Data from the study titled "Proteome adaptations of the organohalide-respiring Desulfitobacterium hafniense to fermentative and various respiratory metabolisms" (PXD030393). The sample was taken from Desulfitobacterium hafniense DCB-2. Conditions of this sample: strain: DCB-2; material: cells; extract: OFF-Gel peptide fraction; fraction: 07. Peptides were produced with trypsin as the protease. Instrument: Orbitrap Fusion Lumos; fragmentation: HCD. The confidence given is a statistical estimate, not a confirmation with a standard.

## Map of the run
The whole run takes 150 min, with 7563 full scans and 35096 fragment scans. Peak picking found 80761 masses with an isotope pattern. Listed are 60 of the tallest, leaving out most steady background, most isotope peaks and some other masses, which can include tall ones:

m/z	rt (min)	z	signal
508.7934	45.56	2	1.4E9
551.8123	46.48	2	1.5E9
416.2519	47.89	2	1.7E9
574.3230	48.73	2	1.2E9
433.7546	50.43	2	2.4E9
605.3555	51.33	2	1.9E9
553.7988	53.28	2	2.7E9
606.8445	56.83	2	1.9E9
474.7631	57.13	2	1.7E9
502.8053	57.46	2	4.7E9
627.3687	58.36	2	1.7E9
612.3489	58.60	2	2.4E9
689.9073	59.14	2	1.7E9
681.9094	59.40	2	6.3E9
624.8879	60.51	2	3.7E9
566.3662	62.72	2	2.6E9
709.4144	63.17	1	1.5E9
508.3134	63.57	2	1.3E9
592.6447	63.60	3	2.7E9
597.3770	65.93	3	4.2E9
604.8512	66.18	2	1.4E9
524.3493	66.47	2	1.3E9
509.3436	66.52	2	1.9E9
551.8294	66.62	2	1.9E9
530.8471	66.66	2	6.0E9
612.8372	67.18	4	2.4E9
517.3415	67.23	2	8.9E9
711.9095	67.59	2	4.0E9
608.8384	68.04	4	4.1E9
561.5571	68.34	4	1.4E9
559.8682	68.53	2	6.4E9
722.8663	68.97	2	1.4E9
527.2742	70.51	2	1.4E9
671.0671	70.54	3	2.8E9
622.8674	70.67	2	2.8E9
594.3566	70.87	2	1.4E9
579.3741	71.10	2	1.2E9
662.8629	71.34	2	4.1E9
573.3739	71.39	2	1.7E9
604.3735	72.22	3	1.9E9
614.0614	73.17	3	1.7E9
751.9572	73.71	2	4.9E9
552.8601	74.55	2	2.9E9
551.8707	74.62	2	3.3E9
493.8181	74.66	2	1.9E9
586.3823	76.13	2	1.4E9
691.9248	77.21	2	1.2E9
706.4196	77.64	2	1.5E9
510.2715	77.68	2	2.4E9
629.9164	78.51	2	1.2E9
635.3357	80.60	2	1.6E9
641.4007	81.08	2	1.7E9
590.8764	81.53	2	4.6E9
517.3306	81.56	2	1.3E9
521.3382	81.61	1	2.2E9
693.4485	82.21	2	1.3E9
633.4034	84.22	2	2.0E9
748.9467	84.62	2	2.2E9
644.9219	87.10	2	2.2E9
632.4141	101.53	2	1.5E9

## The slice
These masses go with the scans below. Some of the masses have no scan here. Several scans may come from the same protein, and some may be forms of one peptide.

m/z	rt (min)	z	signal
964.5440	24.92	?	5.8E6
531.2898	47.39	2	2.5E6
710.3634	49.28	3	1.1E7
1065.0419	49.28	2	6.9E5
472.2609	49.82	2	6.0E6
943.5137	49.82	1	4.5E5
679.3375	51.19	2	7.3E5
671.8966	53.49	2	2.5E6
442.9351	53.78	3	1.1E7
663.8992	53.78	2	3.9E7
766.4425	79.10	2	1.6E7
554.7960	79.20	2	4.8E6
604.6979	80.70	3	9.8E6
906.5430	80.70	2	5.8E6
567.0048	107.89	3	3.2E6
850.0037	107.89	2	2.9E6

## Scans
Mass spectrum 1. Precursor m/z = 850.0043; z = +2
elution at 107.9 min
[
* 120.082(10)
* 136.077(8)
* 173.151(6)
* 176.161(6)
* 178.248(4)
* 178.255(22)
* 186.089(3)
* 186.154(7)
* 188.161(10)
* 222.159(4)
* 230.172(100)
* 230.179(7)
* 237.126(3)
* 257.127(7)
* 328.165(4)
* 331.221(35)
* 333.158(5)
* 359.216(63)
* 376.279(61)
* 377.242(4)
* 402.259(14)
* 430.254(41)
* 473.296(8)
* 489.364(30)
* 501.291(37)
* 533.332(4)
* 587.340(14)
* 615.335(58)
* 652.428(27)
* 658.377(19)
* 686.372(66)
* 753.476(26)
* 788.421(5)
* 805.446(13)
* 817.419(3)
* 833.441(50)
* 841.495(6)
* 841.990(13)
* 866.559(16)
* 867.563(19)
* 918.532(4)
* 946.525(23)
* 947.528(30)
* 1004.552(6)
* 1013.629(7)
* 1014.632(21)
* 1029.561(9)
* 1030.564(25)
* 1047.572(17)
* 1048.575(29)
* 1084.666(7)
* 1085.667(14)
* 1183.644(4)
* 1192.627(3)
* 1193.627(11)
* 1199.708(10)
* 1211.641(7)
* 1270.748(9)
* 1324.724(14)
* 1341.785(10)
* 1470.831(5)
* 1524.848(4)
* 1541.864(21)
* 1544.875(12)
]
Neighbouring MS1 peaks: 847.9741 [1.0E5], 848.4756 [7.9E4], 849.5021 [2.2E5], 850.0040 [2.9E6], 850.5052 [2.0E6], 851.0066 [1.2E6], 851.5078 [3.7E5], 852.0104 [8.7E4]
Peptide: [TMT6plex]-EAANAFLTYLK[TMT6plex]
Reliability: 0.99
Peak identities:
230.172 whole tag
686.372 b5
359.216 b1
376.279 y1
615.335 b4
833.441 b6
430.254 b2
501.291 b3
331.221 a1
489.364 y2
652.428 y3
753.476 y4
946.525 b7
658.377 a5
1047.572 b8
866.559 y5
402.259 a2
587.340 a4
805.446 a6
120.082 immonium F
1029.561 b8-H2O
136.077 immonium Y
473.296 a3
257.127 internal AAN
1084.666 y7
1013.629 y6
841.495 parent-NH3++
333.158 internal NAF
918.532 a7
328.165 internal AANA
1192.627 b9-H2O
186.089 internal AN

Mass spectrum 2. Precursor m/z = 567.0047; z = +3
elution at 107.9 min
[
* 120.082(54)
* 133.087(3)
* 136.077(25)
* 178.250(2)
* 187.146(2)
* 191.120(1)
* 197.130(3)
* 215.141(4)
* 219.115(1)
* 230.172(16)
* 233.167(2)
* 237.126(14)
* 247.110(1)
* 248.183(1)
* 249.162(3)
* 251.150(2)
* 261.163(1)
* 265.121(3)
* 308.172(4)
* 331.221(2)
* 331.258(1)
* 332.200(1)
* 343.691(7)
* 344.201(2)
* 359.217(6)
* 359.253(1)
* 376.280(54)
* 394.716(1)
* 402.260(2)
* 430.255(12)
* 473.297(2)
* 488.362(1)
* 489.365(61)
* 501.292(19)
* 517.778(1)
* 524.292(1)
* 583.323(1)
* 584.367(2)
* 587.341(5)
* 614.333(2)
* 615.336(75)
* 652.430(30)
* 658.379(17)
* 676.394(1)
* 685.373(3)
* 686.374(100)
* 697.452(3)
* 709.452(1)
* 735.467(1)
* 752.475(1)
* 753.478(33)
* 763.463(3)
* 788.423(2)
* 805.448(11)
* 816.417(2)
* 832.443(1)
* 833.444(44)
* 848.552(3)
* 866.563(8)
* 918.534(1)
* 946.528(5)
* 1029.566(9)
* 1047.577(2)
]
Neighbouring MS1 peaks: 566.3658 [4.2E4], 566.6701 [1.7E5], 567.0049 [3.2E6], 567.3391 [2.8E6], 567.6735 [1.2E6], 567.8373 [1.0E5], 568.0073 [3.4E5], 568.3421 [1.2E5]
Same neutral mass as scan 1, at another charge and at about the same time. Recurring here: scan 1's b6, b7, b8, y1, y2, y3, y4 and y5.
Peptide: [TMT6plex]-EAANAFLTYLK[TMT6plex]
Reliability: 0.99
Peak identities:
686.374 b5
615.336 b4
489.365 y2
376.280 y1
120.082 immonium F
833.444 b6
753.478 y4
652.430 y3
136.077 immonium Y
501.292 b3
658.379 a5
230.172 whole tag
237.126 internal TY-CO
430.255 b2
805.448 a6
1029.566 b8-H2O
866.563 y5
359.217 b1
946.528 b7
587.341 a4
215.141 internal LT
265.121 internal TY
848.552 y5-H2O
197.130 internal LT-H2O
816.417 b6-NH3
233.167 internal FL-CO
473.297 a3
1047.577 b8
402.260 a2
331.221 a1
187.146 internal LT-CO
735.467 y4-H2O
219.115 internal AF
247.110 internal TY-H2O
359.253 y1-NH3
191.120 internal AF-CO
332.200 internal AFL
918.534 a7
261.163 internal FL

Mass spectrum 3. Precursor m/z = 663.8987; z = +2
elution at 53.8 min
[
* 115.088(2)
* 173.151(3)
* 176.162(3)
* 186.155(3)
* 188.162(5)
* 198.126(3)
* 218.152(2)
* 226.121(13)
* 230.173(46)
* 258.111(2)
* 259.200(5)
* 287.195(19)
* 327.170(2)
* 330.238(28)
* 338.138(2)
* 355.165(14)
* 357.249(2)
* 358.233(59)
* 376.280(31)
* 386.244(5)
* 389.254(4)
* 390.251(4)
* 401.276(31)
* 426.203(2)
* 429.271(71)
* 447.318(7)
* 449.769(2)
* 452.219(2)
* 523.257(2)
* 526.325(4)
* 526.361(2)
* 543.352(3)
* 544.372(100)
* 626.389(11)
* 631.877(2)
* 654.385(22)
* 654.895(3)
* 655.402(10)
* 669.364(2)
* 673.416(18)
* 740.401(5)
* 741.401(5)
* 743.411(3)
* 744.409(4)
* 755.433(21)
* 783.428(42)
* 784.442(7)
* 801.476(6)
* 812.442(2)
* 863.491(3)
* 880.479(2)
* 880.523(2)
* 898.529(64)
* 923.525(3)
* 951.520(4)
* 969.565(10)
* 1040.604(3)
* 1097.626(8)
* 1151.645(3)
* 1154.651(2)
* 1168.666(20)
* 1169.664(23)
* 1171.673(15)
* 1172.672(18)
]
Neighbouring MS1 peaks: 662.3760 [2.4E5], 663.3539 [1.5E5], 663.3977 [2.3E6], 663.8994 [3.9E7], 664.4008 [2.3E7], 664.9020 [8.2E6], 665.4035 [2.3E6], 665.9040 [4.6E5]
Peptide: [TMT6plex]-GAAPQEPAK[TMT6plex]
Reliability: 0.99
Peak identities:
544.372 y3
429.271 b3
898.529 y6
358.233 b2
230.173 whole tag
783.428 b6
401.276 a3
376.280 y1
330.238 a2
654.385 b5
755.433 a6
287.195 b1
673.416 y4
355.165 internal PQE
226.121 internal PQ
626.389 a5
969.565 y7
655.402 y4-H2O
447.318 y2
784.442 y5-NH3
801.476 y5
259.200 a1
951.520 b8
526.325 b4
923.525 a8
1040.604 y8
654.895 parent-H2O++
198.126 internal PQ-CO
452.219 internal PQEP
523.257 internal PQEPA
880.479 b7
426.203 internal APQE
449.769 y6++
526.361 y3-H2O
880.523 y6-H2O
258.111 internal QE

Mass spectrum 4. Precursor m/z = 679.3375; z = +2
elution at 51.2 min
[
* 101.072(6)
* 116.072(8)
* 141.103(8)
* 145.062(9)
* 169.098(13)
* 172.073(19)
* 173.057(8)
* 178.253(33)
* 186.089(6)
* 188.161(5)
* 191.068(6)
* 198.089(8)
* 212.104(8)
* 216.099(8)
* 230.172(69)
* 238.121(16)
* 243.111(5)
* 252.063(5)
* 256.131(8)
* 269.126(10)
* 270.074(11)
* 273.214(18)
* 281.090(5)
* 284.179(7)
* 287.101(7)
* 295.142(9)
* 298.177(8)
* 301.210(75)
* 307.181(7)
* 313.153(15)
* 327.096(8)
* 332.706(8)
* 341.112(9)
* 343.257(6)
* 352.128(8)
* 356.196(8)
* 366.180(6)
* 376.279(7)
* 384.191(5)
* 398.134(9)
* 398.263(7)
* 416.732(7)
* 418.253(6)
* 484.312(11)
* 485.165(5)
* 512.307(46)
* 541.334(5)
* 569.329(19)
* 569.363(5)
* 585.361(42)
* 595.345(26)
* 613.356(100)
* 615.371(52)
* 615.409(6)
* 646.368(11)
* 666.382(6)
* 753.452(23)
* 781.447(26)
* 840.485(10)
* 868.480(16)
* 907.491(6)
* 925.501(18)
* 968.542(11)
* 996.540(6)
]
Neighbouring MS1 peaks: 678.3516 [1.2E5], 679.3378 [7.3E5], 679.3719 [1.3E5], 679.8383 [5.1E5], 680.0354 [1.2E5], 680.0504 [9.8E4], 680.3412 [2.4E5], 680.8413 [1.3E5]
Peptide: [TMT6plex]-APNTPASGANGDG
Reliability: 0.99
Peak identities:
613.356 b4
301.210 b1
230.172 whole tag
512.307 b3
585.361 a4
595.345 b4-H2O
781.447 b6
753.452 a6
925.501 b8
273.214 a1
238.121 internal PAS-H2O
868.480 b7
313.153 internal PNT
968.542 a9
484.312 a3
840.485 a7
295.142 internal PNT-H2O
198.089 internal ASG-H2O
173.057 y2-H2O
216.099 internal ASG
256.131 internal PAS
287.101 internal NGD
398.263 b2
907.491 b8-H2O
996.540 b9
191.068 y2
243.111 internal GAN
384.191 internal NTPA

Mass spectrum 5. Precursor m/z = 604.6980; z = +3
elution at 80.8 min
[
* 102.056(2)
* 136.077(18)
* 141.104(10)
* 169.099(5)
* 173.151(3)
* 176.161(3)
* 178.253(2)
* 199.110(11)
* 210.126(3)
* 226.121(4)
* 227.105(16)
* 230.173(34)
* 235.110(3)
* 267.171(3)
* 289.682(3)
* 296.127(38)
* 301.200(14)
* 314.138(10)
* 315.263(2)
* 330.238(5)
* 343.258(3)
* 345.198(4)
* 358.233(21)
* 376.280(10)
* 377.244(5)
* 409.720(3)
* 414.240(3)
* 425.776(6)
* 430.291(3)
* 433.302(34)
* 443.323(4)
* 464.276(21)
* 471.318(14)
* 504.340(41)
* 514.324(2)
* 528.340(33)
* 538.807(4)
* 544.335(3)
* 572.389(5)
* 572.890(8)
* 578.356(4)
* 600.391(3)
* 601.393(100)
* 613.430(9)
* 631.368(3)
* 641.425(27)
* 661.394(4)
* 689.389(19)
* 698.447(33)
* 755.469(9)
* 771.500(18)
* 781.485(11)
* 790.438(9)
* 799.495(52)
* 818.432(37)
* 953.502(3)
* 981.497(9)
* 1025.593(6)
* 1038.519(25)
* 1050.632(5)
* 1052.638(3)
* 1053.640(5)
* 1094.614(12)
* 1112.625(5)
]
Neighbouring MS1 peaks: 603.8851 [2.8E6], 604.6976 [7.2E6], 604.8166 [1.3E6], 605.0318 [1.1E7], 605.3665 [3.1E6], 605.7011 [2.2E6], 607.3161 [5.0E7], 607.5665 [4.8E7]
Peptide: [TMT6plex]-QIGIGTPESVPAGK[TMT6plex]
Reliability: 0.99
Peak identities:
601.393 y4
799.495 b6
504.340 y3
296.127 internal PES-H2O
230.173 whole tag
433.302 y2
698.447 b5
528.340 b3
641.425 b4
358.233 b1
771.500 a6
227.105 internal PE
471.318 b2
301.200 y4++
1094.614 b9-H2O
199.110 internal TP
781.485 b6-H2O
376.280 y1
314.138 internal PES
141.104 internal PA-CO
613.430 a4
1025.593 b8
1112.625 b9
169.099 internal PA
330.238 a1
226.121 internal PAG
443.323 a2
102.056 immonium E

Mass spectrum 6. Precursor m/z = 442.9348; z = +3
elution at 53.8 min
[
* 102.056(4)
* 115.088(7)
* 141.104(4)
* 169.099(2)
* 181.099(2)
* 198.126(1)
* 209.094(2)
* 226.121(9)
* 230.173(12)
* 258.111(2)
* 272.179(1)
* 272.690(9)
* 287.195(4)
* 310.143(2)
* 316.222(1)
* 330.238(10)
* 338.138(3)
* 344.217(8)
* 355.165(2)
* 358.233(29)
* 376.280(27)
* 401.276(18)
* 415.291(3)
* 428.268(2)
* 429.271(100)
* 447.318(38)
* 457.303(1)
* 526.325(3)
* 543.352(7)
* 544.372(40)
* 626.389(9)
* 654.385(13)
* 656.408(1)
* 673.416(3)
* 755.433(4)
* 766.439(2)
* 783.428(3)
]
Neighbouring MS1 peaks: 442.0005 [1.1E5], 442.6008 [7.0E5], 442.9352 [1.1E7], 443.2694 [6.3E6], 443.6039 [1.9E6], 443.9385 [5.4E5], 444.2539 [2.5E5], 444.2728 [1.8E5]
The same neutral mass as scan 3, in a different charge state and at about the same time. Shared peaks include that scan's b3, b4, b5, b6, y1, y2, y3 and y4.
Peptide: [TMT6plex]-GAAPQEPAK[TMT6plex]
Reliability: 0.99
Peak identities:
429.271 b3
544.372 y3
447.318 y2
358.233 b2
376.280 y1
401.276 a3
654.385 b5
230.173 whole tag
330.238 a2
226.121 internal PQ
626.389 a5
272.690 y3++
102.056 immonium E
287.195 b1
141.104 internal AP-CO
755.433 a6
526.325 b4
673.416 y4
783.428 b6
355.165 internal PQE
169.099 internal AP
258.111 internal QE
198.126 internal PQ-CO

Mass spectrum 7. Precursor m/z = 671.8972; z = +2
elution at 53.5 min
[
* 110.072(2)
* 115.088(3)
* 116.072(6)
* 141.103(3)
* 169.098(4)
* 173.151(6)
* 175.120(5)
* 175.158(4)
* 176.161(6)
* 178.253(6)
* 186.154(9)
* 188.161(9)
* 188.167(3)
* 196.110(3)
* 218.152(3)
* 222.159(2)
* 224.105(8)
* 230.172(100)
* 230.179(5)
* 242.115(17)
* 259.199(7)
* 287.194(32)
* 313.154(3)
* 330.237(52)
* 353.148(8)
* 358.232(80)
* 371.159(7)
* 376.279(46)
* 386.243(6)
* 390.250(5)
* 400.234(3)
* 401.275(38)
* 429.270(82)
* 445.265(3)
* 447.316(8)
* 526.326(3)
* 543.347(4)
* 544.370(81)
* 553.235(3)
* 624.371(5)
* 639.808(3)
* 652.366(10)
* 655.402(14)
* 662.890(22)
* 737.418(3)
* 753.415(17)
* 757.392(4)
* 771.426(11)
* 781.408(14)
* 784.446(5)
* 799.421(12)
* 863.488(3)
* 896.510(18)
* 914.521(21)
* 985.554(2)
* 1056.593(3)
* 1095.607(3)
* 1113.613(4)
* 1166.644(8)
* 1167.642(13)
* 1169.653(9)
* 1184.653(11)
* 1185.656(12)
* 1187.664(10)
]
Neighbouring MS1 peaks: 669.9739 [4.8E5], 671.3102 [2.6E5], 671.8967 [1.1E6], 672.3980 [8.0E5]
Relative to scan 3, this peptide measures about 16.00 Da heavier. The peaks in common include that scan's b1, b2, b3, y1, y2 and y3. Moved by the same mass: scan 3's b6 to 799.421, y6 to 914.521, y7 to 985.554, y8 to 1056.593.
Peptide: [TMT6plex]-GAAP[Oxidation]QEPAK[TMT6plex]
Reliability: 0.75
Peak identities:
230.172 whole tag
429.270 b3
544.370 y3
358.232 b2
330.237 a2
376.279 y1
401.275 a3
287.194 b1
662.890 parent-H2O++
914.521 y6
896.510 y6-H2O
242.115 internal P[Oxidation]Q
781.408 b6-H2O
655.402 y4-H2O
799.421 b6
771.426 a6
652.366 b5-H2O
447.316 y2
353.148 internal P[Oxidation]QE-H2O
259.199 a1
371.159 internal P[Oxidation]QE
784.446 y5-NH3
169.098 internal PA
141.103 internal PA-CO
313.154 internal AP[Oxidation]Q
1056.593 y8
985.554 y7

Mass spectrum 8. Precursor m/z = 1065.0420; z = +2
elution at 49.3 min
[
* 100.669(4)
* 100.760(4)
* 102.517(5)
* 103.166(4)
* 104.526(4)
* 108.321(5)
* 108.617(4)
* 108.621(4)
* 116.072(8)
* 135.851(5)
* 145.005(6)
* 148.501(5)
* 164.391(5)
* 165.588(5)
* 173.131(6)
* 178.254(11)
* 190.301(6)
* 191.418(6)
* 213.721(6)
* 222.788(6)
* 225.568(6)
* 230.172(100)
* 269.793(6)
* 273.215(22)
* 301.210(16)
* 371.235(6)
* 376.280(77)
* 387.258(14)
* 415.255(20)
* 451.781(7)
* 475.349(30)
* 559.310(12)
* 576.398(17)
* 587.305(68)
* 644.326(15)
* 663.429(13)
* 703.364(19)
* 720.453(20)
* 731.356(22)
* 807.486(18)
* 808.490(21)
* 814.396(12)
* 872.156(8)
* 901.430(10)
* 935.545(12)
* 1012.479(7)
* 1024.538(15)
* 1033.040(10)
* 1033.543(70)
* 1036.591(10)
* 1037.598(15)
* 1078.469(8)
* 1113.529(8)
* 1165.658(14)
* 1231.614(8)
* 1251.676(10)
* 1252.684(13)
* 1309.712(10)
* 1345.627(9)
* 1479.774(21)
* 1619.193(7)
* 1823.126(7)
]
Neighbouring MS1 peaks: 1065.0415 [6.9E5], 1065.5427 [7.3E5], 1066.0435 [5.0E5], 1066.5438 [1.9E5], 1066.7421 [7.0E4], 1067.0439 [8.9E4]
Peptide: [TMT6plex]-ANGDGSM[Oxidation]SQTQSGSTVK[TMT6plex]
Reliability: 0.99
Peak identities:
230.172 whole tag
376.280 y1
587.305 b4
475.349 y2
273.215 a1
731.356 b6
415.255 b2
720.453 y5
703.364 a6
807.486 y6
576.398 y3
301.210 b1
644.326 b5
387.258 a2
663.429 y4
1252.684 y10 iso1
814.396 b7-CH4SO
559.310 a4
935.545 y7
1251.676 y10
1033.040 parent-CH4SO++
901.430 b8-CH4SO
1036.591 y8
1345.627 b12-CH4SO

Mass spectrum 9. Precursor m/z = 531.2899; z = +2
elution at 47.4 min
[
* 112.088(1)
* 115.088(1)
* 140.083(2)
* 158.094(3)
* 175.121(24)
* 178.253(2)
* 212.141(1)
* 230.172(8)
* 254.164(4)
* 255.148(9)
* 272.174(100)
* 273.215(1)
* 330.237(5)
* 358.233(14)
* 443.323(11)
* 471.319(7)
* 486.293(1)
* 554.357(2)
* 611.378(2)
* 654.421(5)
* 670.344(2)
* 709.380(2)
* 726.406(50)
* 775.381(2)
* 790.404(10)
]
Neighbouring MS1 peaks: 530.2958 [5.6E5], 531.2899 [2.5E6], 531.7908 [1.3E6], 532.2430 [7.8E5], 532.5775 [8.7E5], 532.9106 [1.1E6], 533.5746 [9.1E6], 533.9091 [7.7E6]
Peptide: [TMT6plex]-QIM[Oxidation]GDPR
Reliability: 0.99
Peak identities:
272.174 y2
726.406 b5-CH4SO
175.121 y1
358.233 b1
443.323 a2
790.404 b5
255.148 y2-NH3
230.172 whole tag
471.319 b2
330.237 a1
254.164 y2-H2O
158.094 y1-NH3
554.357 b3-CH4SO
611.378 b4-CH4SO
112.088 immonium R-NH3

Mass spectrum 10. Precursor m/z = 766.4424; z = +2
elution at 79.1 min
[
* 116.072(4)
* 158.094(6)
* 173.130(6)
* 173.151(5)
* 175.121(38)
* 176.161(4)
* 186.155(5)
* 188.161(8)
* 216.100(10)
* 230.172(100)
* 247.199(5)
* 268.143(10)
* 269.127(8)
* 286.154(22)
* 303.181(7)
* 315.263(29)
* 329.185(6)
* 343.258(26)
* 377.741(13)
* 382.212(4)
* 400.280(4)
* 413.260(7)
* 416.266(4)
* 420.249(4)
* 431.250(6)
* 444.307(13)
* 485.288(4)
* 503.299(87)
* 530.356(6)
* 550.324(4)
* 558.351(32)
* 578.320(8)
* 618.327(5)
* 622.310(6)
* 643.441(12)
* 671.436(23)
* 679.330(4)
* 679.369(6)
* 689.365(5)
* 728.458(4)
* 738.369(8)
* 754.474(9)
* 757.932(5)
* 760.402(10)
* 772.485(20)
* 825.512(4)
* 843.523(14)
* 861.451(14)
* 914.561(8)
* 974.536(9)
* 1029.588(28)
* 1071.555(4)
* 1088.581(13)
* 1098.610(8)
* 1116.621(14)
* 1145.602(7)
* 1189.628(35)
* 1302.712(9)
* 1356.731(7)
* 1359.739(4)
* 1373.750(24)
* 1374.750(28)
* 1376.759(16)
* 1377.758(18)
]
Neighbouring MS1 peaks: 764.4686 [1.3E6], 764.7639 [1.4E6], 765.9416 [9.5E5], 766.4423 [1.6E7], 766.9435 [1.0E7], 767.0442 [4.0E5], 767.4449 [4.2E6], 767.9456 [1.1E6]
Peptide: [TMT6plex]-ITNLTAADSIQR
Reliability: 0.99
Peak identities:
230.172 whole tag
503.299 y4
175.121 y1
1189.628 y11
558.351 b3
315.263 a1
1029.588 b8
343.258 b1
671.436 b4
286.154 y2-NH3
772.485 b5
1116.621 b9
843.523 b6
861.451 y8
444.307 b2
1088.581 y10
643.441 a4
216.100 internal TN
760.402 y7
974.536 y9
754.474 b5-H2O
1098.610 b9-H2O
914.561 b7
303.181 y2
329.185 internal TNL
158.094 y1-NH3
530.356 a3
689.365 y6
618.327 y5
757.932 parent-NH3++
416.266 y3
825.512 b6-H2O
1071.555 y10-NH3
485.288 y4-H2O

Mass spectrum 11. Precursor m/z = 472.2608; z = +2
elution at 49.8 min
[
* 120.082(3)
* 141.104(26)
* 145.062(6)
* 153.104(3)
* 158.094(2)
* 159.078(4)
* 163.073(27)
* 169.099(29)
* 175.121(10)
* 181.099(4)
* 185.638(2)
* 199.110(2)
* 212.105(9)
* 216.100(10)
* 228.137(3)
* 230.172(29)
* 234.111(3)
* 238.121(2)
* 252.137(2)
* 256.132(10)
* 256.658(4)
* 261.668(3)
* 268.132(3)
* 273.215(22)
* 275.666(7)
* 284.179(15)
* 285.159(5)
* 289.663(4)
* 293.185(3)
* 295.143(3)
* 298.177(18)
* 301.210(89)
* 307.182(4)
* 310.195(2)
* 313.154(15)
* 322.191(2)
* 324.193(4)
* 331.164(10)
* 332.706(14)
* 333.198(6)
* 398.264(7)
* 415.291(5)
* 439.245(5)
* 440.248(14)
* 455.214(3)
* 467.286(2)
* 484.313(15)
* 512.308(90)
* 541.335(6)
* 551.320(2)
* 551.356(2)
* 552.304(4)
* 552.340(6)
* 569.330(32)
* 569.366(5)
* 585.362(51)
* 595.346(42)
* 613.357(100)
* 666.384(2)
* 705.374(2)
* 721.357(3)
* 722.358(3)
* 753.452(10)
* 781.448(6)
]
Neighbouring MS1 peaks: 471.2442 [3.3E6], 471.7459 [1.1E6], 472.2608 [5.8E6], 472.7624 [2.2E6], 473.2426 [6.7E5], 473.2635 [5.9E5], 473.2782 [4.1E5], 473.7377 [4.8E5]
Against scan 4, this peptide measures about 414.15 Da lighter. Shared peaks include that scan's b1, b2, b3, b4 and b6.
Peptide: [TMT6plex]-APNTPASG
Reliability: 0.99
Peak identities:
613.357 b4
512.308 b3
301.210 b1
585.362 a4
595.346 b4-H2O
169.099 internal PA
230.172 whole tag
163.073 y2
141.104 internal PA-CO
273.215 a1
313.154 y4-H2O
484.313 a3
331.164 y4
753.452 a6
216.100 y3-H2O
256.132 internal PAS
212.105 internal PN
398.264 b2
781.448 b6
145.062 y2-H2O
159.078 internal AS
181.099 internal TP-H2O
234.111 y3
238.121 internal PAS-H2O
199.110 internal TP

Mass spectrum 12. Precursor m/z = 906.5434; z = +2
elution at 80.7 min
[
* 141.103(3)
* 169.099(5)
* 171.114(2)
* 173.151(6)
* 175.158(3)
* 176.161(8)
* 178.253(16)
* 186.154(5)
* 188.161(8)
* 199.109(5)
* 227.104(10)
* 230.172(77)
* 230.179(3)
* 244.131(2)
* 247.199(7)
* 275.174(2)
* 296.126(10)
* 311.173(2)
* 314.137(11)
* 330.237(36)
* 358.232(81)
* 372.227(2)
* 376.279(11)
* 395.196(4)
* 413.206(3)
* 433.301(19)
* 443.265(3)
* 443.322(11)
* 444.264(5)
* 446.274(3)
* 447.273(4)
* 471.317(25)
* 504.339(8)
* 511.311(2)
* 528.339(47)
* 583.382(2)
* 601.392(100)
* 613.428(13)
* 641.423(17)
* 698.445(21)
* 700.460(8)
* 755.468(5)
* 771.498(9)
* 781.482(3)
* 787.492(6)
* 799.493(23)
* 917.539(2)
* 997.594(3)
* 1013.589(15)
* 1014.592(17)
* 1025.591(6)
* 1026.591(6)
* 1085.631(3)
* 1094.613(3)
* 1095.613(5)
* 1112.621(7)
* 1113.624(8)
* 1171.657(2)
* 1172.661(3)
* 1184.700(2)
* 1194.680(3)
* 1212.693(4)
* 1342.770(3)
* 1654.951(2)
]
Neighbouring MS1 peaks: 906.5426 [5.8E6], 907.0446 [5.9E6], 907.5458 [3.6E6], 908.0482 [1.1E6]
Same neutral mass as scan 5, at another charge and at about the same time. The peaks in common include that scan's b5, b6, b8, b9, y1, y2, y3 and y4.
Peptide: [TMT6plex]-QIGIGTPESVPAGK[TMT6plex]
Reliability: 0.99
Peak identities:
601.392 y4
358.232 b1
230.172 whole tag
528.339 b3
330.237 a1
471.317 b2
799.493 b6
698.445 b5
433.301 y2
1014.592 y8 iso1
641.423 b4
1013.589 y8
613.428 a4
376.279 y1
314.137 internal PES
443.322 a2
227.104 internal PE
296.126 internal PES-H2O
771.498 a6
504.339 y3
1113.624 b9 iso1
700.460 y5
1112.621 b9
787.492 y6
1026.591 b8 iso1
1025.591 b8
169.099 internal PA
199.109 internal TP
781.482 b6-H2O
1172.661 y10 iso1
1094.613 b9-H2O
413.206 internal PESV
141.103 internal PA-CO
997.594 a8
583.382 y4-H2O
1171.657 y10
171.114 internal IG
511.311 b3-NH3

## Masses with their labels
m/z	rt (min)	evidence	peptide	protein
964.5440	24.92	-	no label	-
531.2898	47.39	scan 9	[TMT6plex]-QIM[Oxidation]GDPR	Oxidoreductase FAD/NAD(P)-binding domain protein (B8FT09)
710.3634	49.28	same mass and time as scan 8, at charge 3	[TMT6plex]-ANGDGSM[Oxidation]SQTQSGSTVK[TMT6plex]	Protease 1 (P15636) of Achromobacter lyticus, a contaminant
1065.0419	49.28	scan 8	[TMT6plex]-ANGDGSM[Oxidation]SQTQSGSTVK[TMT6plex]	Protease 1 (P15636) of Achromobacter lyticus, a contaminant
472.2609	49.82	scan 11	[TMT6plex]-APNTPASG	Protease 1 (P15636) of Achromobacter lyticus, a contaminant
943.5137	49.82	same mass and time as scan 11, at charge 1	[TMT6plex]-APNTPASG	Protease 1 (P15636) of Achromobacter lyticus, a contaminant
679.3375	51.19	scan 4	[TMT6plex]-APNTPASGANGDG	Protease 1 (P15636) of Achromobacter lyticus, a contaminant
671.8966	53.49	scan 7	[TMT6plex]-GAAP[Oxidation]QEPAK[TMT6plex] (uncertain)	Molybdenum ABC transporter, periplasmic molybdate-binding protein (B8FWR3), if the peptide is right
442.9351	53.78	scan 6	[TMT6plex]-GAAPQEPAK[TMT6plex]	Molybdenum ABC transporter, periplasmic molybdate-binding protein (B8FWR3)
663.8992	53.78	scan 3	[TMT6plex]-GAAPQEPAK[TMT6plex]	Molybdenum ABC transporter, periplasmic molybdate-binding protein (B8FWR3)
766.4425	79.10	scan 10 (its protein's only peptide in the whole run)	[TMT6plex]-ITNLTAADSIQR	Acetolactate synthase small subunit (B8FQU6) (rests on one peptide)
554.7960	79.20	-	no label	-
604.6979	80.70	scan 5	[TMT6plex]-QIGIGTPESVPAGK[TMT6plex]	Molybdenum ABC transporter, periplasmic molybdate-binding protein (B8FWR3)
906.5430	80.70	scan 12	[TMT6plex]-QIGIGTPESVPAGK[TMT6plex]	Molybdenum ABC transporter, periplasmic molybdate-binding protein (B8FWR3)
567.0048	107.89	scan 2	[TMT6plex]-EAANAFLTYLK[TMT6plex]	Molybdenum ABC transporter, periplasmic molybdate-binding protein (B8FWR3)
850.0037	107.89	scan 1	[TMT6plex]-EAANAFLTYLK[TMT6plex]	Molybdenum ABC transporter, periplasmic molybdate-binding protein (B8FWR3)

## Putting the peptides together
- Scans 1, 2, 3, 5, 6 and 12: 3 peptides of Molybdenum ABC transporter, periplasmic molybdate-binding protein (Dhaf_4560, B8FWR3). These scans cover residues 39-47, 156-169 and 250-260 of its 279 residues. Scan 7 may belong here too.
- Scans 4, 8 and 11: 3 peptides of Protease 1 (P15636, Achromobacter lyticus), a common contaminant. These scans cover residues 287-311 of its 653 residues.